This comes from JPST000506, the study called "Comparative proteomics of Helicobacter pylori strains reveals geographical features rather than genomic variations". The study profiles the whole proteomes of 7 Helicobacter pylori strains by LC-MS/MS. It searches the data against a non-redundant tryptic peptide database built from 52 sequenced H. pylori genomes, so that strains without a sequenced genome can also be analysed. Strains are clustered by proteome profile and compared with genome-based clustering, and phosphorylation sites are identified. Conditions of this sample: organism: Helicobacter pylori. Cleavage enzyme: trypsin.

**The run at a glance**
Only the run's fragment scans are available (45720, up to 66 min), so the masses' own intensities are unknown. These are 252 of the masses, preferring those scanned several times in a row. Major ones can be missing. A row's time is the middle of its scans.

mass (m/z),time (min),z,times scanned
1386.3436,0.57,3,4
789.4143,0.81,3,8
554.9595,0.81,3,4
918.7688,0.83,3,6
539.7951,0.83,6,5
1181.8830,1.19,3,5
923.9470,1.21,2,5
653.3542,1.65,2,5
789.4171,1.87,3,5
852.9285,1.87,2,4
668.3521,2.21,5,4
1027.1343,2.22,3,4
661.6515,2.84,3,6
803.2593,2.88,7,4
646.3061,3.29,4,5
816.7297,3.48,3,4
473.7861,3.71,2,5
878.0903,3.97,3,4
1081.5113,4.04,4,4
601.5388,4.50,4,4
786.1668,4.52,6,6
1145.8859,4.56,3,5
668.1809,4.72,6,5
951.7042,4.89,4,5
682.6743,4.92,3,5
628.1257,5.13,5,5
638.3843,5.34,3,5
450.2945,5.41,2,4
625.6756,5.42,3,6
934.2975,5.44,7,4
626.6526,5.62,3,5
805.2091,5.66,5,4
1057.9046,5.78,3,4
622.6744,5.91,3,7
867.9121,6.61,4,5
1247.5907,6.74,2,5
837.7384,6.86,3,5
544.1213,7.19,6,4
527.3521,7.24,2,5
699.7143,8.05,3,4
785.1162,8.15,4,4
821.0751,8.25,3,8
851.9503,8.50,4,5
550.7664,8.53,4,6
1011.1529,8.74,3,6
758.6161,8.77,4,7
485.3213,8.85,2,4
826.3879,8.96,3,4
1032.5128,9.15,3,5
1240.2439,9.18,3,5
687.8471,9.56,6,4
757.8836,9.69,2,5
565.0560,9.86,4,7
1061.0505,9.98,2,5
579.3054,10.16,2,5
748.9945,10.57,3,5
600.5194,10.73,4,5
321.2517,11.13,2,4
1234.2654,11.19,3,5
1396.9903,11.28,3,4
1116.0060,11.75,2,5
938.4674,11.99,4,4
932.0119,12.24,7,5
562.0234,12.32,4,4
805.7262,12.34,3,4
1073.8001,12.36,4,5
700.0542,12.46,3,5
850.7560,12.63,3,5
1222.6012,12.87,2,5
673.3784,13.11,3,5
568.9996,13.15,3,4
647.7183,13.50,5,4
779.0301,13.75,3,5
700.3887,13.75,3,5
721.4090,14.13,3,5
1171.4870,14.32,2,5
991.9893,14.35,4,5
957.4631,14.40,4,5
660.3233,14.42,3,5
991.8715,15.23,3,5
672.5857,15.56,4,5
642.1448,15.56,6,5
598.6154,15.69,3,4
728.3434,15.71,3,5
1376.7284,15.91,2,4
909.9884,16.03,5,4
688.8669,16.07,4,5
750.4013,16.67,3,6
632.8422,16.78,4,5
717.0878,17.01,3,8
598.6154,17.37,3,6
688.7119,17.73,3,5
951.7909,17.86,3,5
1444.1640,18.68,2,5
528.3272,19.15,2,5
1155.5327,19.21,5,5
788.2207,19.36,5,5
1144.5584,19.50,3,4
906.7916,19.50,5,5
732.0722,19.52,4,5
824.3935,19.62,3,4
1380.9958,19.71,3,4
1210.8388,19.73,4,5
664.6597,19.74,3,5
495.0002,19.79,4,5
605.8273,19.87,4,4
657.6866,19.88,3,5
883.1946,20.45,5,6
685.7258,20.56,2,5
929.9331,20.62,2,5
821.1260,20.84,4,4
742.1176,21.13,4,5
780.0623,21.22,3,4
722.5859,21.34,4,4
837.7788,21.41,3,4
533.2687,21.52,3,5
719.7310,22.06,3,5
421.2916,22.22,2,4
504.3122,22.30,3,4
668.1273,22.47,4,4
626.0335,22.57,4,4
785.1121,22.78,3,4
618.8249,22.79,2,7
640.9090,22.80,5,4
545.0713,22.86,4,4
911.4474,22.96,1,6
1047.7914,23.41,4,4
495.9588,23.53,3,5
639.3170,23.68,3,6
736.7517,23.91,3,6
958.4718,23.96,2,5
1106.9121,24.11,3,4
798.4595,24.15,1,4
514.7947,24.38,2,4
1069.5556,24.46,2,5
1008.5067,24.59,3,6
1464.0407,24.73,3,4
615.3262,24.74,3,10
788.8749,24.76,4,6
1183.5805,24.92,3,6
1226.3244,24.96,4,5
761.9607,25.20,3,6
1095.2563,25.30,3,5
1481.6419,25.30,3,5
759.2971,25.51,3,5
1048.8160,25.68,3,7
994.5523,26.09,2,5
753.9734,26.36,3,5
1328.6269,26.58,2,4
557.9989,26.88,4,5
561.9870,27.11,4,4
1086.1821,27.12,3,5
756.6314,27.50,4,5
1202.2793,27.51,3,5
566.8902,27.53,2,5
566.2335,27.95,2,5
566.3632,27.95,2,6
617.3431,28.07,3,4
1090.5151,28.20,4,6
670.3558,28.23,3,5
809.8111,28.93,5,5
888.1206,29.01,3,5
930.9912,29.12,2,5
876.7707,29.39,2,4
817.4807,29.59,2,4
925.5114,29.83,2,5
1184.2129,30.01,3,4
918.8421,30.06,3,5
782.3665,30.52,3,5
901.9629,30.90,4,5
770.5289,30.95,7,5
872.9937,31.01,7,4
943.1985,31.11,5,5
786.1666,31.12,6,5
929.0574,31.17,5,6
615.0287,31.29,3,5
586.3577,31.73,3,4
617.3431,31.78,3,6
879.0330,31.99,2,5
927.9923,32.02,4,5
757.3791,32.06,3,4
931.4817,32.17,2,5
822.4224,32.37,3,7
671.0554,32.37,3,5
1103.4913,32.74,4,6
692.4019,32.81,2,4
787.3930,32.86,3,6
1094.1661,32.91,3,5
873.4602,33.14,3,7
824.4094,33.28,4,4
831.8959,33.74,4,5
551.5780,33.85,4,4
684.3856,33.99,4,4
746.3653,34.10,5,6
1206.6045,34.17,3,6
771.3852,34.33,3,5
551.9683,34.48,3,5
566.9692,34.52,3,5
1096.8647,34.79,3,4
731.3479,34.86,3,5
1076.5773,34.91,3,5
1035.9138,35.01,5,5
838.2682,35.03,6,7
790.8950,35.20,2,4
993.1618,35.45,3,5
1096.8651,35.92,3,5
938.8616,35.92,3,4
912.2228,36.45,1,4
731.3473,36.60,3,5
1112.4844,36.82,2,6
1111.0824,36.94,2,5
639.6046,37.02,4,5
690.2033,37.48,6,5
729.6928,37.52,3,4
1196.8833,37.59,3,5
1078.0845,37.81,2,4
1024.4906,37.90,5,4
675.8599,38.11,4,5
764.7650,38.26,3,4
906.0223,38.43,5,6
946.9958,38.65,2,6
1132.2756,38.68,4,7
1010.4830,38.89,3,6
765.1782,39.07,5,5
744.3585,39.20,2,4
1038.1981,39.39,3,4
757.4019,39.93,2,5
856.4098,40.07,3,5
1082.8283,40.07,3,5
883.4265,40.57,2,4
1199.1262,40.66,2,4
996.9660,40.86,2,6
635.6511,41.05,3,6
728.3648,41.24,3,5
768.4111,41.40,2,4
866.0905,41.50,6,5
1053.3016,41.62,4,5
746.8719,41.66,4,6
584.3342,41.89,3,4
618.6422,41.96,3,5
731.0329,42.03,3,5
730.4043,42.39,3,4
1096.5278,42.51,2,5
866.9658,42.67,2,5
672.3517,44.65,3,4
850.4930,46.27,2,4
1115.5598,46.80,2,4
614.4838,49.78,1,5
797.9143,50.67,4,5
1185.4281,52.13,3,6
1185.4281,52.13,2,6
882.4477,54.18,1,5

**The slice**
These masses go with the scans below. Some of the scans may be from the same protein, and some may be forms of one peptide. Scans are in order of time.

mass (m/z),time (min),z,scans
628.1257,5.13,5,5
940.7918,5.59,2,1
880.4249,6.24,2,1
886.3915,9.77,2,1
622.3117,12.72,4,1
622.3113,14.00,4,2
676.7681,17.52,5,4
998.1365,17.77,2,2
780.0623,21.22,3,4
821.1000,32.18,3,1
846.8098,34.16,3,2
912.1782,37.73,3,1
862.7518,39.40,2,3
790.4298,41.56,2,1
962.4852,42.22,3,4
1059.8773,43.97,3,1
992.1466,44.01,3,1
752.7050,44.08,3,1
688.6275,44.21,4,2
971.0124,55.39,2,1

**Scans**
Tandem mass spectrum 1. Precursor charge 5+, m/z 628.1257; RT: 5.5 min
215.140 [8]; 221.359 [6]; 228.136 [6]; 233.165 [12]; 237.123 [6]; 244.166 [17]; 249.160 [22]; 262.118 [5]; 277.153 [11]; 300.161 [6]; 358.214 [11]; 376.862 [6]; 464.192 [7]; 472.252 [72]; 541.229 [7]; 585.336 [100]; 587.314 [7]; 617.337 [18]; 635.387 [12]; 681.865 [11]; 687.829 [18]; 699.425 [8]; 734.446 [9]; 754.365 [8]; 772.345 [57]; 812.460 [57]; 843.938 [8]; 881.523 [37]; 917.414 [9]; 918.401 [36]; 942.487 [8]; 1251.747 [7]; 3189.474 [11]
Top candidate: MKEDLKPM[Oxidation]AWGAISSLEGASHFVIYLAR - 20%; MKEDLKPM[Oxidation]AWGALSSLEGASHFVIYLAR - 20%; M[Oxidation]KEDLKPMAWGAISSLEGASHFVIYLAR - 20%
Source protein: NADPH flavin oxidoreductase (frxA, V5SID4), if the peptide is right
Ions assigned (first sequence):
  635.387 y5
  734.446 y6
  881.523 y7
  617.337 y11++
  681.865 y12++
  687.829 b12++

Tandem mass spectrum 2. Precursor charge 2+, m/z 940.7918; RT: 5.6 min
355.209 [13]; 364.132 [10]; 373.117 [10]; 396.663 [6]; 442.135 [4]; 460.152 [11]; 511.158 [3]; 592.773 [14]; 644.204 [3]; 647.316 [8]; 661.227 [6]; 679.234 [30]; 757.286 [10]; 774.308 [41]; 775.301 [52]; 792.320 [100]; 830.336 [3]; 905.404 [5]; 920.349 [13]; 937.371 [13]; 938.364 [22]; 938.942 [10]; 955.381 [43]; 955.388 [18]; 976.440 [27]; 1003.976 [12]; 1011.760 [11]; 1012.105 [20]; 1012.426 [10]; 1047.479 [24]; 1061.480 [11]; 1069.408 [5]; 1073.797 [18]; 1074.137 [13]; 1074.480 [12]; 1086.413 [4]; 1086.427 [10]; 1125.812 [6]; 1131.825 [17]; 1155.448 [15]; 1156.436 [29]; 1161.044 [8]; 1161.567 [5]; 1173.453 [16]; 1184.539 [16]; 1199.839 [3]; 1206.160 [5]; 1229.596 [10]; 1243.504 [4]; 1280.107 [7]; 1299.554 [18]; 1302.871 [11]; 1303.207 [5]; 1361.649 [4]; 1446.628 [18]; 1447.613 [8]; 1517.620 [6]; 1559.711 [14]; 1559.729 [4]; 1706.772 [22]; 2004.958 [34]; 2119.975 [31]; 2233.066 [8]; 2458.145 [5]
Top candidate: unidentified

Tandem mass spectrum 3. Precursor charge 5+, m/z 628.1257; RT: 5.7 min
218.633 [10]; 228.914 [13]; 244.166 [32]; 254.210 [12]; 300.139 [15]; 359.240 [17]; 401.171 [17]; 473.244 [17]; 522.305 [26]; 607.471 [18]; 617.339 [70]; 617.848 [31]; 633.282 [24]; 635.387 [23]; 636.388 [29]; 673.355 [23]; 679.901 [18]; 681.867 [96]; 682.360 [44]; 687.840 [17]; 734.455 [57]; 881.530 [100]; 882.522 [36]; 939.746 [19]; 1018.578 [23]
Top candidate: M[Oxidation]KEDLKPMAWGAISSLEGASHFVIYLAR - 55%; MKEDLKPM[Oxidation]AWGAISSLEGASHFVIYLAR - 15%; MKEDLKPM[Oxidation]AWGALSSLEGASHFVIYLAR - 15%
Source protein: NADPH flavin oxidoreductase (frxA, V5SID4)
Ions assigned (first sequence):
  359.240 y3
  522.305 y4
  635.387 y5
  734.455 y6
  881.530 y7
  1018.578 y8
  617.339 y11++
  681.867 y12++
  633.282 b5
  687.840 b12++
  673.355 y12-NH3++
  300.139 int PMA
  617.848 y11++ isotope
  682.360 y12++ isotope
  882.522 y7 isotope

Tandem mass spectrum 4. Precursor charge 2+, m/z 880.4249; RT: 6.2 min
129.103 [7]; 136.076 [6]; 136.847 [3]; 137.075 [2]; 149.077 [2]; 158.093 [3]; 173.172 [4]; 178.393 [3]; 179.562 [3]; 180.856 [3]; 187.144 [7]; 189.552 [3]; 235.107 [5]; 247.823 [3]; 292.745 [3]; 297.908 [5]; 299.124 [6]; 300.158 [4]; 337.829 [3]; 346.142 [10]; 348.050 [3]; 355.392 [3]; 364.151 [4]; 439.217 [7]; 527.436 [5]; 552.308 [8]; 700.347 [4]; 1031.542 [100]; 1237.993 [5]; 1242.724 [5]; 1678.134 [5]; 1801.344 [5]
Top candidate: no peptide assigned

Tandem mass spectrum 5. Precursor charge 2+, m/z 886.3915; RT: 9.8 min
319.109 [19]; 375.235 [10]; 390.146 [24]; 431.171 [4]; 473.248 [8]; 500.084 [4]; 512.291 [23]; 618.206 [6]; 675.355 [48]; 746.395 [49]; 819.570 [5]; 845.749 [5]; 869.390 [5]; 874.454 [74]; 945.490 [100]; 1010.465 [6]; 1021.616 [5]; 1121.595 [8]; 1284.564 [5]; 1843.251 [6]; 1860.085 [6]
Top candidate: AYMDC[Carbamidomethyl]VSQAKNEAER - 60%
Source protein: a variant or close relative of Cag pathogenicity island protein (HP0527, Q75XH1), if the peptide is right
Ions assigned:
  746.395 y6
  945.490 y8
  473.248 y8++
Further peaks fit a co-eluting peptide: M[Oxidation]GNANM[Oxidation]IDSMIHDGLWDAFNDYHMGITADNVAQAYHISR/5 at m/z 886.19, with b3 319.109, y3 375.235, b4 390.146, y4 512.291, y5 675.355, y7 874.454

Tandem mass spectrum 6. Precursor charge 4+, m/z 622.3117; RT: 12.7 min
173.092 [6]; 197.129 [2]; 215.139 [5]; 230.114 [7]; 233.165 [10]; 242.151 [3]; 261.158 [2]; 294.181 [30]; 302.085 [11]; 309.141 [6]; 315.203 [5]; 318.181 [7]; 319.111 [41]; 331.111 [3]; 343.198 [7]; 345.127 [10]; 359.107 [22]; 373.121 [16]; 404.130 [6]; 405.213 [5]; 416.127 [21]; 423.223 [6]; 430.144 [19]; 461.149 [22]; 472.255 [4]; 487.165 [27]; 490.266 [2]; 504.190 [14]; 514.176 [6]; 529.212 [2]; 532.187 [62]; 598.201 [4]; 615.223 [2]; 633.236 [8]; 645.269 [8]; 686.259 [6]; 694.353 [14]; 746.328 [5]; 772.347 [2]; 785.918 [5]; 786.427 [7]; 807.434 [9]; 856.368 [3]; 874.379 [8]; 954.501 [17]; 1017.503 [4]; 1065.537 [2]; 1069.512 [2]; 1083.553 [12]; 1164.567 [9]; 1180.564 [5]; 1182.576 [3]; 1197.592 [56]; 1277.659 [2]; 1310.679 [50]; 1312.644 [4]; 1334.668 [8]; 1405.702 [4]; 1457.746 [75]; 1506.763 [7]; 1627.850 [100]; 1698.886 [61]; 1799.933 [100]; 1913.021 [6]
Top candidate: TIQSGDTVGIFQIESGM[Oxidation]FQGLNK - 60%
Source protein: DNA polymerase III subunit alpha (dnaE, Q9ZJF9), if the peptide is right
Ions assigned:
  261.158 y2
  1627.850 y14
  215.139 b2
  343.198 b3
  197.129 b2-H2O
  954.501 b10-H2O
  315.203 a3

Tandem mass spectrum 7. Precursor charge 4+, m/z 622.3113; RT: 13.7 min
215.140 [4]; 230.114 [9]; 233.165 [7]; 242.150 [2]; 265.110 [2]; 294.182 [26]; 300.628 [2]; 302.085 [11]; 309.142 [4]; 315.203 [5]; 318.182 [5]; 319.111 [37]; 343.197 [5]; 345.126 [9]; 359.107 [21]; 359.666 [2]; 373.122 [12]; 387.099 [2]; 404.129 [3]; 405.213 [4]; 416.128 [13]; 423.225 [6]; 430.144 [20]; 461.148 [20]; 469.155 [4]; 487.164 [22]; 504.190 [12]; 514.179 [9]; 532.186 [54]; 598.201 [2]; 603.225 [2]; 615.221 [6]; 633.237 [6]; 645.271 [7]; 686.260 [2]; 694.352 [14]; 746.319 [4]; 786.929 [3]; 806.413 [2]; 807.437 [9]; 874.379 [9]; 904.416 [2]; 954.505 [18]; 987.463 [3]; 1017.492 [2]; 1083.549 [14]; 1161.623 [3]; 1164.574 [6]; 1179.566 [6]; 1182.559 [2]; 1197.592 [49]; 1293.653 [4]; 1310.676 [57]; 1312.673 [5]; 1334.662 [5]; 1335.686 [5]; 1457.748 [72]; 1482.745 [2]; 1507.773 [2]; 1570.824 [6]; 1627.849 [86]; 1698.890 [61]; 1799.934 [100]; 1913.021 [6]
Top candidate: TIQSGDTVGIFQIESGM[Oxidation]FQGLNK - 60%
Source protein: DNA polymerase III subunit alpha (dnaE, Q9ZJF9), if the peptide is right
Ions assigned:
  1627.849 y14
  215.140 b2
  343.197 b3
  954.505 b10-H2O
  315.203 a3

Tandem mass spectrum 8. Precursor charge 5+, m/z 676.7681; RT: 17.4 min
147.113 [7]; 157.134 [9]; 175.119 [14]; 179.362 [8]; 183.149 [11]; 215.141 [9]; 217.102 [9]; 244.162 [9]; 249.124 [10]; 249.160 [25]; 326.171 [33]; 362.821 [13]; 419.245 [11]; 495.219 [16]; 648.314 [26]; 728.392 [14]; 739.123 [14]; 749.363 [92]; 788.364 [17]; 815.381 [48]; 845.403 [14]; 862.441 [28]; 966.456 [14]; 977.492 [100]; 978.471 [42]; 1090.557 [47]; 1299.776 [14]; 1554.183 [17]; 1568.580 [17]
Top candidate: unidentified

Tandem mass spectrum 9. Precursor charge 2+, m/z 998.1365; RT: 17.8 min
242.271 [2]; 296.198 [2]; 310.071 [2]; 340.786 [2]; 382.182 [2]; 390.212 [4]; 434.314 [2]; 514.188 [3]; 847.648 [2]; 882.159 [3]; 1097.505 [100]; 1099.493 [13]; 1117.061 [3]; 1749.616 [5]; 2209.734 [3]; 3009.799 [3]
Top candidate: LKVLTLM[Oxidation]PKTSLAILPLK - 50%
Source protein: UDP-N-acetylmuramoylalanine--D-glutamate ligase (murD, A0A238GUC8), if the peptide is right
Ions assigned: no ion series assigned

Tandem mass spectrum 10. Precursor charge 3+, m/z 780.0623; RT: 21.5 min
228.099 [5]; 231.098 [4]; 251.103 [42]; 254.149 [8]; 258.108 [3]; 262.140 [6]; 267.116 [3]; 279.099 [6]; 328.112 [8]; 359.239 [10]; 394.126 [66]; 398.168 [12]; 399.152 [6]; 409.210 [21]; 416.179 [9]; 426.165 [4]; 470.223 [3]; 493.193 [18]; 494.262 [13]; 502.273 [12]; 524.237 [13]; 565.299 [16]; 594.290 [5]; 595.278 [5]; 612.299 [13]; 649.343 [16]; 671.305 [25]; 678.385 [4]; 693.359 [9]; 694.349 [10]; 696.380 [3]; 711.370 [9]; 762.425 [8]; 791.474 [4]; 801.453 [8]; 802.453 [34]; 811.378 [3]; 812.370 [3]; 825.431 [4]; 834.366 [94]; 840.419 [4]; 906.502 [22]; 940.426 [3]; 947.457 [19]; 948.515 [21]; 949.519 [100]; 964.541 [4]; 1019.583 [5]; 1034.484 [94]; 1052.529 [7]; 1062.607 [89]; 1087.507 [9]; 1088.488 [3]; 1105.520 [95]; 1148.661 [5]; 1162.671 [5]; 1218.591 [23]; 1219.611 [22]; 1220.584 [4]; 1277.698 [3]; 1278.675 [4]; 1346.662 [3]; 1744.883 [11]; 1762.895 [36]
Top candidate: no confident match

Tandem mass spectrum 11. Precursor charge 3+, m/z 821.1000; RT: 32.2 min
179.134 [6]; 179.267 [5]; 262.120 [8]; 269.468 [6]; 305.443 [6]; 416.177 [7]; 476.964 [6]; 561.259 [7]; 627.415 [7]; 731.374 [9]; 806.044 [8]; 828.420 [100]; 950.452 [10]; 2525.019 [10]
Top candidate: VGLSASSEPIYATIDELGGPFPLK - 50%; FNLPILMLIDTAGAYPGIGAEER - 20%
Source protein: Cag pathogenicity island protein CagA (cag26, A0A1L5YQY1), if the peptide is right
Ions assigned (first sequence):
  179.134 y3++
  731.374 b8
  828.420 b9

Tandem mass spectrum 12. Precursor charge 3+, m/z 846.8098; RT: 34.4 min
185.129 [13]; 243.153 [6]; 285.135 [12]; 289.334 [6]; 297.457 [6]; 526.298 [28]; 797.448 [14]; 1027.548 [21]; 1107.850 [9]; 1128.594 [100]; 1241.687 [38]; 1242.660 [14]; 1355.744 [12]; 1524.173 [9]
Top candidate: IALQNAVSVSSLLLTTEATVHEIK with an M+1 precursor - 90%
Source protein: Chaperonin GroEL (groEL, P42383)
Ions assigned:
  526.298 y4
  1027.548 y9
  1128.594 y10
  1241.687 y11
  185.129 b2
  797.448 b8

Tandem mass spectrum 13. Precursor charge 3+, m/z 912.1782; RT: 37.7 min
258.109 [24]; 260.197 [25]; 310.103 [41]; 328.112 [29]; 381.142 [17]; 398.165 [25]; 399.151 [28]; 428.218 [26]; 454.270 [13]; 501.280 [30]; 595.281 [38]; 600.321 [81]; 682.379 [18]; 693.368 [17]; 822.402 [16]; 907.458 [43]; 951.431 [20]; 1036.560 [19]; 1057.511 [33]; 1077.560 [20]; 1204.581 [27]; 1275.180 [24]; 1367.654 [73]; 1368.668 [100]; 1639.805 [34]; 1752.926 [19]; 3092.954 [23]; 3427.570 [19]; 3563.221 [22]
Top candidate: none found

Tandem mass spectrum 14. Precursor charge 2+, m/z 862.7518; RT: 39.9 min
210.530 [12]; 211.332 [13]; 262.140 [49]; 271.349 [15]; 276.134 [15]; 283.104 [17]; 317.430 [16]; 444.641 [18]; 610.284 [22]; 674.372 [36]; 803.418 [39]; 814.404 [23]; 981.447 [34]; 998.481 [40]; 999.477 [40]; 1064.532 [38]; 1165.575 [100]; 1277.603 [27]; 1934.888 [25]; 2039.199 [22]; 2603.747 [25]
Top candidate: unassigned

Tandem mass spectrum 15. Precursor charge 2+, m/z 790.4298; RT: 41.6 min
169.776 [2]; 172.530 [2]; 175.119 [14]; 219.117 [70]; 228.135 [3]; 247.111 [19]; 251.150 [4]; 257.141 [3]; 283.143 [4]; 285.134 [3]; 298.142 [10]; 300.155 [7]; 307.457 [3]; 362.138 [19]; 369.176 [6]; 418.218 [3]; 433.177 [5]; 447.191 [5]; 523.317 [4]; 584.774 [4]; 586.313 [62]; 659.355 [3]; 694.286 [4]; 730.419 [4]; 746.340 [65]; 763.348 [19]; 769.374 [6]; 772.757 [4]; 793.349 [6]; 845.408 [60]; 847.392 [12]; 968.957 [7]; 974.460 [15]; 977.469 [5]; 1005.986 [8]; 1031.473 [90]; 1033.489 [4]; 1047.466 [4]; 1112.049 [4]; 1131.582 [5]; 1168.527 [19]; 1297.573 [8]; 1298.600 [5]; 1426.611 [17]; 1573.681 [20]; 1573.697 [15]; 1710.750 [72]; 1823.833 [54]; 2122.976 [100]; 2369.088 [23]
Top candidate: unidentified

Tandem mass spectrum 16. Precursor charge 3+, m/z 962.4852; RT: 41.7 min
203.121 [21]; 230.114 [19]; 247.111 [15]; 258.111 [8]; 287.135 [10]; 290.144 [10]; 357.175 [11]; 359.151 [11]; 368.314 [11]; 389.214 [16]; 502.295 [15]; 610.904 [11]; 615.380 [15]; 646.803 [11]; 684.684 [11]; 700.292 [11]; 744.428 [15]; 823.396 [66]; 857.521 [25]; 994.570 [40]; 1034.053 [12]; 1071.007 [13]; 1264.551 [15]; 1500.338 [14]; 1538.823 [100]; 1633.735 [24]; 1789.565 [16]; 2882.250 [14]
Top candidate: VM[Oxidation]TQEETGQTLIGGMGELHLEIIVDR - 85%; VMTQEETGQTLIGGM[Oxidation]GELHLEIIVDR - 5%
Source protein: Elongation factor G (fusA, P56002)
Ions assigned (first sequence):
  290.144 y2
  389.214 y3
  502.295 y4
  615.380 y5
  744.428 y6
  857.521 y7
  994.570 y8
  1538.823 y14
  247.111 b2
  230.114 int TQ
  258.111 int QE
  287.135 int TGQ
  359.151 int TQE

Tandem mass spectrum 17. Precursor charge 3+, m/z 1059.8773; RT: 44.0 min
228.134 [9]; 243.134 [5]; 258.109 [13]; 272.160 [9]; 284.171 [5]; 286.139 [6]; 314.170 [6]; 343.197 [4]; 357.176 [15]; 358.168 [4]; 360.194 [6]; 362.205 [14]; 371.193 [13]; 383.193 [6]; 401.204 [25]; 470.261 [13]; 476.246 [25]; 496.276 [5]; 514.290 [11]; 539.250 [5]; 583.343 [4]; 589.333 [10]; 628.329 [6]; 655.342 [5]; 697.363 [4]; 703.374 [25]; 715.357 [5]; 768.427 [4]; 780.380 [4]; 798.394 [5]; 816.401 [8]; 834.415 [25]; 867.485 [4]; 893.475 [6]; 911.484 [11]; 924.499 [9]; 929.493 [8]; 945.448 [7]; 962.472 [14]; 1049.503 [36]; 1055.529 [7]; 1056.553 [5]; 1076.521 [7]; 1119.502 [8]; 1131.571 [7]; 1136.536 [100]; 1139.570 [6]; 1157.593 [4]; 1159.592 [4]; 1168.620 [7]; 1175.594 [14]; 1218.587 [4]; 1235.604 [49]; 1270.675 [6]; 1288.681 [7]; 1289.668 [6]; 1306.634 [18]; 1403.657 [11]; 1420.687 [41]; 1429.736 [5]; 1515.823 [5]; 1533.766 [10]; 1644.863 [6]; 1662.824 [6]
Top candidate: SLAEINSTIM[Oxidation]VIVQEINAVSSQMNLNSQK - 99%
Source protein: Chemotaxis protein (BIZ48_07275, A0A1Q9JC32)
Ions assigned:
  362.205 y3
  476.246 y4
  589.333 y5
  703.374 y6
  834.415 y7
  962.472 y8
  1049.503 y9
  1136.536 y10
  1235.604 y11
  1306.634 y12
  1420.687 y13
  1533.766 y14
  1662.824 y15
  272.160 b3
  401.204 b4
  514.290 b5
  628.329 b6
  715.357 b7
  816.401 b8
  929.493 b9
  1076.521 b10
  1175.594 b11
  1288.681 b12
  1515.823 b14
  1644.863 b15
  1119.502 y10-NH3
  1218.587 y11-NH3
  1403.657 y13-NH3
  383.193 b4-H2O
  496.276 b5-H2O
  798.394 b8-H2O
  911.484 b9-H2O
  1157.593 b11-H2O
  1270.675 b12-H2O
  228.134 int IN
  243.134 int EI
  258.109 int QE
  314.170 int LAE
  357.176 int EIN
  360.194 int IM[Oxidation]V
  371.193 int QEI
  470.261 int IVQE
  1289.668 b12 isotope

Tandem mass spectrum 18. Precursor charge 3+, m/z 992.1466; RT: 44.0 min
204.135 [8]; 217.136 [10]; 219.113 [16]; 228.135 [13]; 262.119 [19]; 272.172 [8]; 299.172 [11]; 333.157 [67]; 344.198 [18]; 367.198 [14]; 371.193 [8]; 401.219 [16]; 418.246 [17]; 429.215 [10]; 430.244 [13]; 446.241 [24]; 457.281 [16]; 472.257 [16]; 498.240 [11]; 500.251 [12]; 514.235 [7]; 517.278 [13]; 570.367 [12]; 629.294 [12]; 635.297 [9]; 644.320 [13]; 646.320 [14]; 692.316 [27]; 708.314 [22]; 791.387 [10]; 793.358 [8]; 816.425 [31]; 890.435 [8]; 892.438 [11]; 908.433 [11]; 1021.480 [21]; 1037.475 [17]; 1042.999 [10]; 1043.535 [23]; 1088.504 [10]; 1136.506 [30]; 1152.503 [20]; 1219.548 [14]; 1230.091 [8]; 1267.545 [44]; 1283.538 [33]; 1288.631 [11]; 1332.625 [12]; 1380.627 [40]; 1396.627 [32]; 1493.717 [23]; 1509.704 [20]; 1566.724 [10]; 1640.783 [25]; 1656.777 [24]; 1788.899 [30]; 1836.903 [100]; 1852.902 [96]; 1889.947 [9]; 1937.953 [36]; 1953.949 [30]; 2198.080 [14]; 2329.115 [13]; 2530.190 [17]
Top candidate: AFNLAEMLM[Oxidation]TPVFLLMDETVGHMYGK - 75%; AFNLAEM[Oxidation]LMTPVFLLMDETVGHMYGK - 10%; AFNLAEMLMTPVFLLM[Oxidation]DETVGHMYGK - 10%
Source protein: 2-oxoglutarate synthase subunit alpha (HGK51_02895, A0ABD7CBN9)
Ions assigned (first sequence):
  204.135 y2
  367.198 y3
  498.240 y4
  635.297 y5
  692.316 y6
  791.387 y7
  892.438 y8
  1021.480 y9
  1136.506 y10
  1267.545 y11
  1380.627 y12
  1493.717 y13
  1640.783 y14
  1836.903 y16
  1937.953 y17
  1042.999 y18++
  2198.080 y19
  2329.115 y20
  219.113 b2
  333.157 b3
  446.241 b4
  517.278 b5
  646.320 b6
  1037.475 b9
  1953.949 b17
  429.215 b4-NH3
  500.251 b5-NH3
  629.294 b6-NH3
  1889.947 b17-CH4SO
  1230.091 b22-H2O++
  418.246 a4
  228.135 int NL
  262.119 int FN
  299.172 int NLA
  344.198 int PVF
  457.281 int PVFL
  570.367 int PVFLL

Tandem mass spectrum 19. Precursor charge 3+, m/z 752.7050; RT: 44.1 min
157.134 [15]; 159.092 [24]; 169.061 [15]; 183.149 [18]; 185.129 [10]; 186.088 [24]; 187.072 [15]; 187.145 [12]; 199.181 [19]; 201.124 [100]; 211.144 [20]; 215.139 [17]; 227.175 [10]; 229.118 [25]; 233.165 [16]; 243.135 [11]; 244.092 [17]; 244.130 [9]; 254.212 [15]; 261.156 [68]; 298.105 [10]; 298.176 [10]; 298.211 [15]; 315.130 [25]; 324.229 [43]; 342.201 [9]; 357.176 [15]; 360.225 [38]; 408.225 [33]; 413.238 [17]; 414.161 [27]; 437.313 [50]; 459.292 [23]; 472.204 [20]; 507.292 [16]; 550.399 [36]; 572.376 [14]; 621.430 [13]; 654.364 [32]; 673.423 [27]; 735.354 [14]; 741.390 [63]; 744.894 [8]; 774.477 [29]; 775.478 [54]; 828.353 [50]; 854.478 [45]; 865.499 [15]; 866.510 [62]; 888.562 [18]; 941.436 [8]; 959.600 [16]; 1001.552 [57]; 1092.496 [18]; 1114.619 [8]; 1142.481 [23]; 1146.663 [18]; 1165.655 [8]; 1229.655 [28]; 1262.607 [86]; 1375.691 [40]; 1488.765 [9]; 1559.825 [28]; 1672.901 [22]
Top candidate: NAEPSGGDWLDIFLSFVFNK - 90%
Source protein: a variant or close relative of Cytotoxin associated protein A (cagA, Q60FQ7)
Ions assigned:
  261.156 y2
  408.225 y3
  507.292 y4
  654.364 y5
  741.390 y6
  854.478 y7
  1001.552 y8
  1114.619 y9
  1229.655 y10
  186.088 b2
  315.130 b3
  1142.481 b11
  244.130 y2-NH3
  169.061 b2-NH3
  298.105 b3-NH3
  342.201 int LDI
  414.161 int PSGGD
  159.092 imm W

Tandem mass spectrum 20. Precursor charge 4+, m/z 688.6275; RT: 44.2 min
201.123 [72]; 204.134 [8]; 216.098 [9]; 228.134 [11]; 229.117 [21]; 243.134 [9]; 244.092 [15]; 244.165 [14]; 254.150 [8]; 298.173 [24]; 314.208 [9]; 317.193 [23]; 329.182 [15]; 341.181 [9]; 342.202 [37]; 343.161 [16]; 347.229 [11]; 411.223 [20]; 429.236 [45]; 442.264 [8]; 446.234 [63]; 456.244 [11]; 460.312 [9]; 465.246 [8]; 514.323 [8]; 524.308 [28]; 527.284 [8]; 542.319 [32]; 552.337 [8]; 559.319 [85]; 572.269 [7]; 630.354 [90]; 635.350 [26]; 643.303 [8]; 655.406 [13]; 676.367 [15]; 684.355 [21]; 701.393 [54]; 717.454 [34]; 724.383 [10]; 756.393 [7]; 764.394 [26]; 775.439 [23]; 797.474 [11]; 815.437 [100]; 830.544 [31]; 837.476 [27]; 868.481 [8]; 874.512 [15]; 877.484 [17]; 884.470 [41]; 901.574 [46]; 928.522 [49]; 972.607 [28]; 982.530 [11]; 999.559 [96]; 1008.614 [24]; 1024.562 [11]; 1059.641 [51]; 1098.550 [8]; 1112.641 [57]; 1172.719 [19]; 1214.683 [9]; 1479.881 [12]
Top candidate: SILDIINDIADQTNLLALNAAIEAAR - 99%
Source protein: Chemotaxis protein (BIZ48_07275, A0A1Q9JC32)
Ions assigned:
  317.193 y3
  446.234 y4
  559.319 y5
  630.354 y6
  701.393 y7
  815.437 y8
  928.522 y9
  999.559 y10
  1112.641 y11
  201.123 b2
  314.208 b3
  429.236 b4
  542.319 b5
  655.406 b6
  884.470 b8
  982.530 y10-NH3
  411.223 b4-H2O
  524.308 b5-H2O
  514.323 a5
  216.098 int TN
  228.134 int IN
  229.117 int LD
  243.134 int IE
  244.092 int DQ
  329.182 int TNL
  342.202 int ILD
  343.161 int IND
  442.264 int TNLL
  456.244 int DIIN

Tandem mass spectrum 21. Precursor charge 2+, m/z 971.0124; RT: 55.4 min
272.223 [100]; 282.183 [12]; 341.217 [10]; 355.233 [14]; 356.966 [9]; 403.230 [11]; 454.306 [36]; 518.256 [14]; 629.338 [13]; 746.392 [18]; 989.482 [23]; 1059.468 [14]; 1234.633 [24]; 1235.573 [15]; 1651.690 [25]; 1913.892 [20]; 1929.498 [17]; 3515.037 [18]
Top candidate: IDQPNEATSAINRKIDR - 60%
Source protein: Cytotoxin-associated gene A (cagA, F7IXC2), if the peptide is right
Ions assigned:
  403.230 y3

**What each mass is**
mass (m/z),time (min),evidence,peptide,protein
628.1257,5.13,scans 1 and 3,M[Oxidation]KEDLKPMAWGAISSLEGASHFVIYLAR (site uncertain),frxA
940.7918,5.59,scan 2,not assigned,-
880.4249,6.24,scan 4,not assigned,-
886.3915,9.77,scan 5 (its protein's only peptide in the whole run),AYMDC[Carbamidomethyl]VSQAKNEAER (uncertain),"a variant or close relative of Cag pathogenicity island protein (Q75XH1), if the peptide is right (rests on one peptide)"
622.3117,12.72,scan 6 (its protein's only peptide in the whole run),TIQSGDTVGIFQIESGM[Oxidation]FQGLNK (uncertain),"dnaE, if the peptide is right (rests on one peptide)"
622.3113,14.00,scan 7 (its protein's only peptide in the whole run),TIQSGDTVGIFQIESGM[Oxidation]FQGLNK (uncertain),"dnaE, if the peptide is right (rests on one peptide)"
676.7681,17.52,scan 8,not assigned,-
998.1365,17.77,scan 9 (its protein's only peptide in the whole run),LKVLTLM[Oxidation]PKTSLAILPLK (only a guess),"murD, if the peptide is right (rests on one peptide)"
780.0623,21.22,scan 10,not assigned,-
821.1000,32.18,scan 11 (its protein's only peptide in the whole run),VGLSASSEPIYATIDELGGPFPLK (only a guess),"cag26, if the peptide is right (rests on one peptide)"
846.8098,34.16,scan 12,IALQNAVSVSSLLLTTEATVHEIK with an M+1 precursor,groEL
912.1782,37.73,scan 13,not assigned,-
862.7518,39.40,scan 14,not assigned,-
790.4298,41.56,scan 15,not assigned,-
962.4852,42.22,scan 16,VM[Oxidation]TQEETGQTLIGGMGELHLEIIVDR (site uncertain),fusA
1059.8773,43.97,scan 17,SLAEINSTIM[Oxidation]VIVQEINAVSSQMNLNSQK,Chemotaxis protein (A0A1Q9JC32)
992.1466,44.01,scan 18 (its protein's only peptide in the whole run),AFNLAEMLM[Oxidation]TPVFLLMDETVGHMYGK (site uncertain),2-oxoglutarate synthase subunit alpha (A0ABD7CBN9) (rests on one peptide)
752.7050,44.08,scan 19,NAEPSGGDWLDIFLSFVFNK,a variant or close relative of cagA
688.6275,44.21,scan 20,SILDIINDIADQTNLLALNAAIEAAR,Chemotaxis protein (A0A1Q9JC32)
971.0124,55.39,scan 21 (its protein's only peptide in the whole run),IDQPNEATSAINRKIDR (uncertain),"cagA, if the peptide is right (rests on one peptide)"

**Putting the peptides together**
- Scans 17 and 20: 2 peptides of Chemotaxis protein (BIZ48_07275, A0A1Q9JC32). These scans cover residues 397-422 and 447-475 of its 565 residues.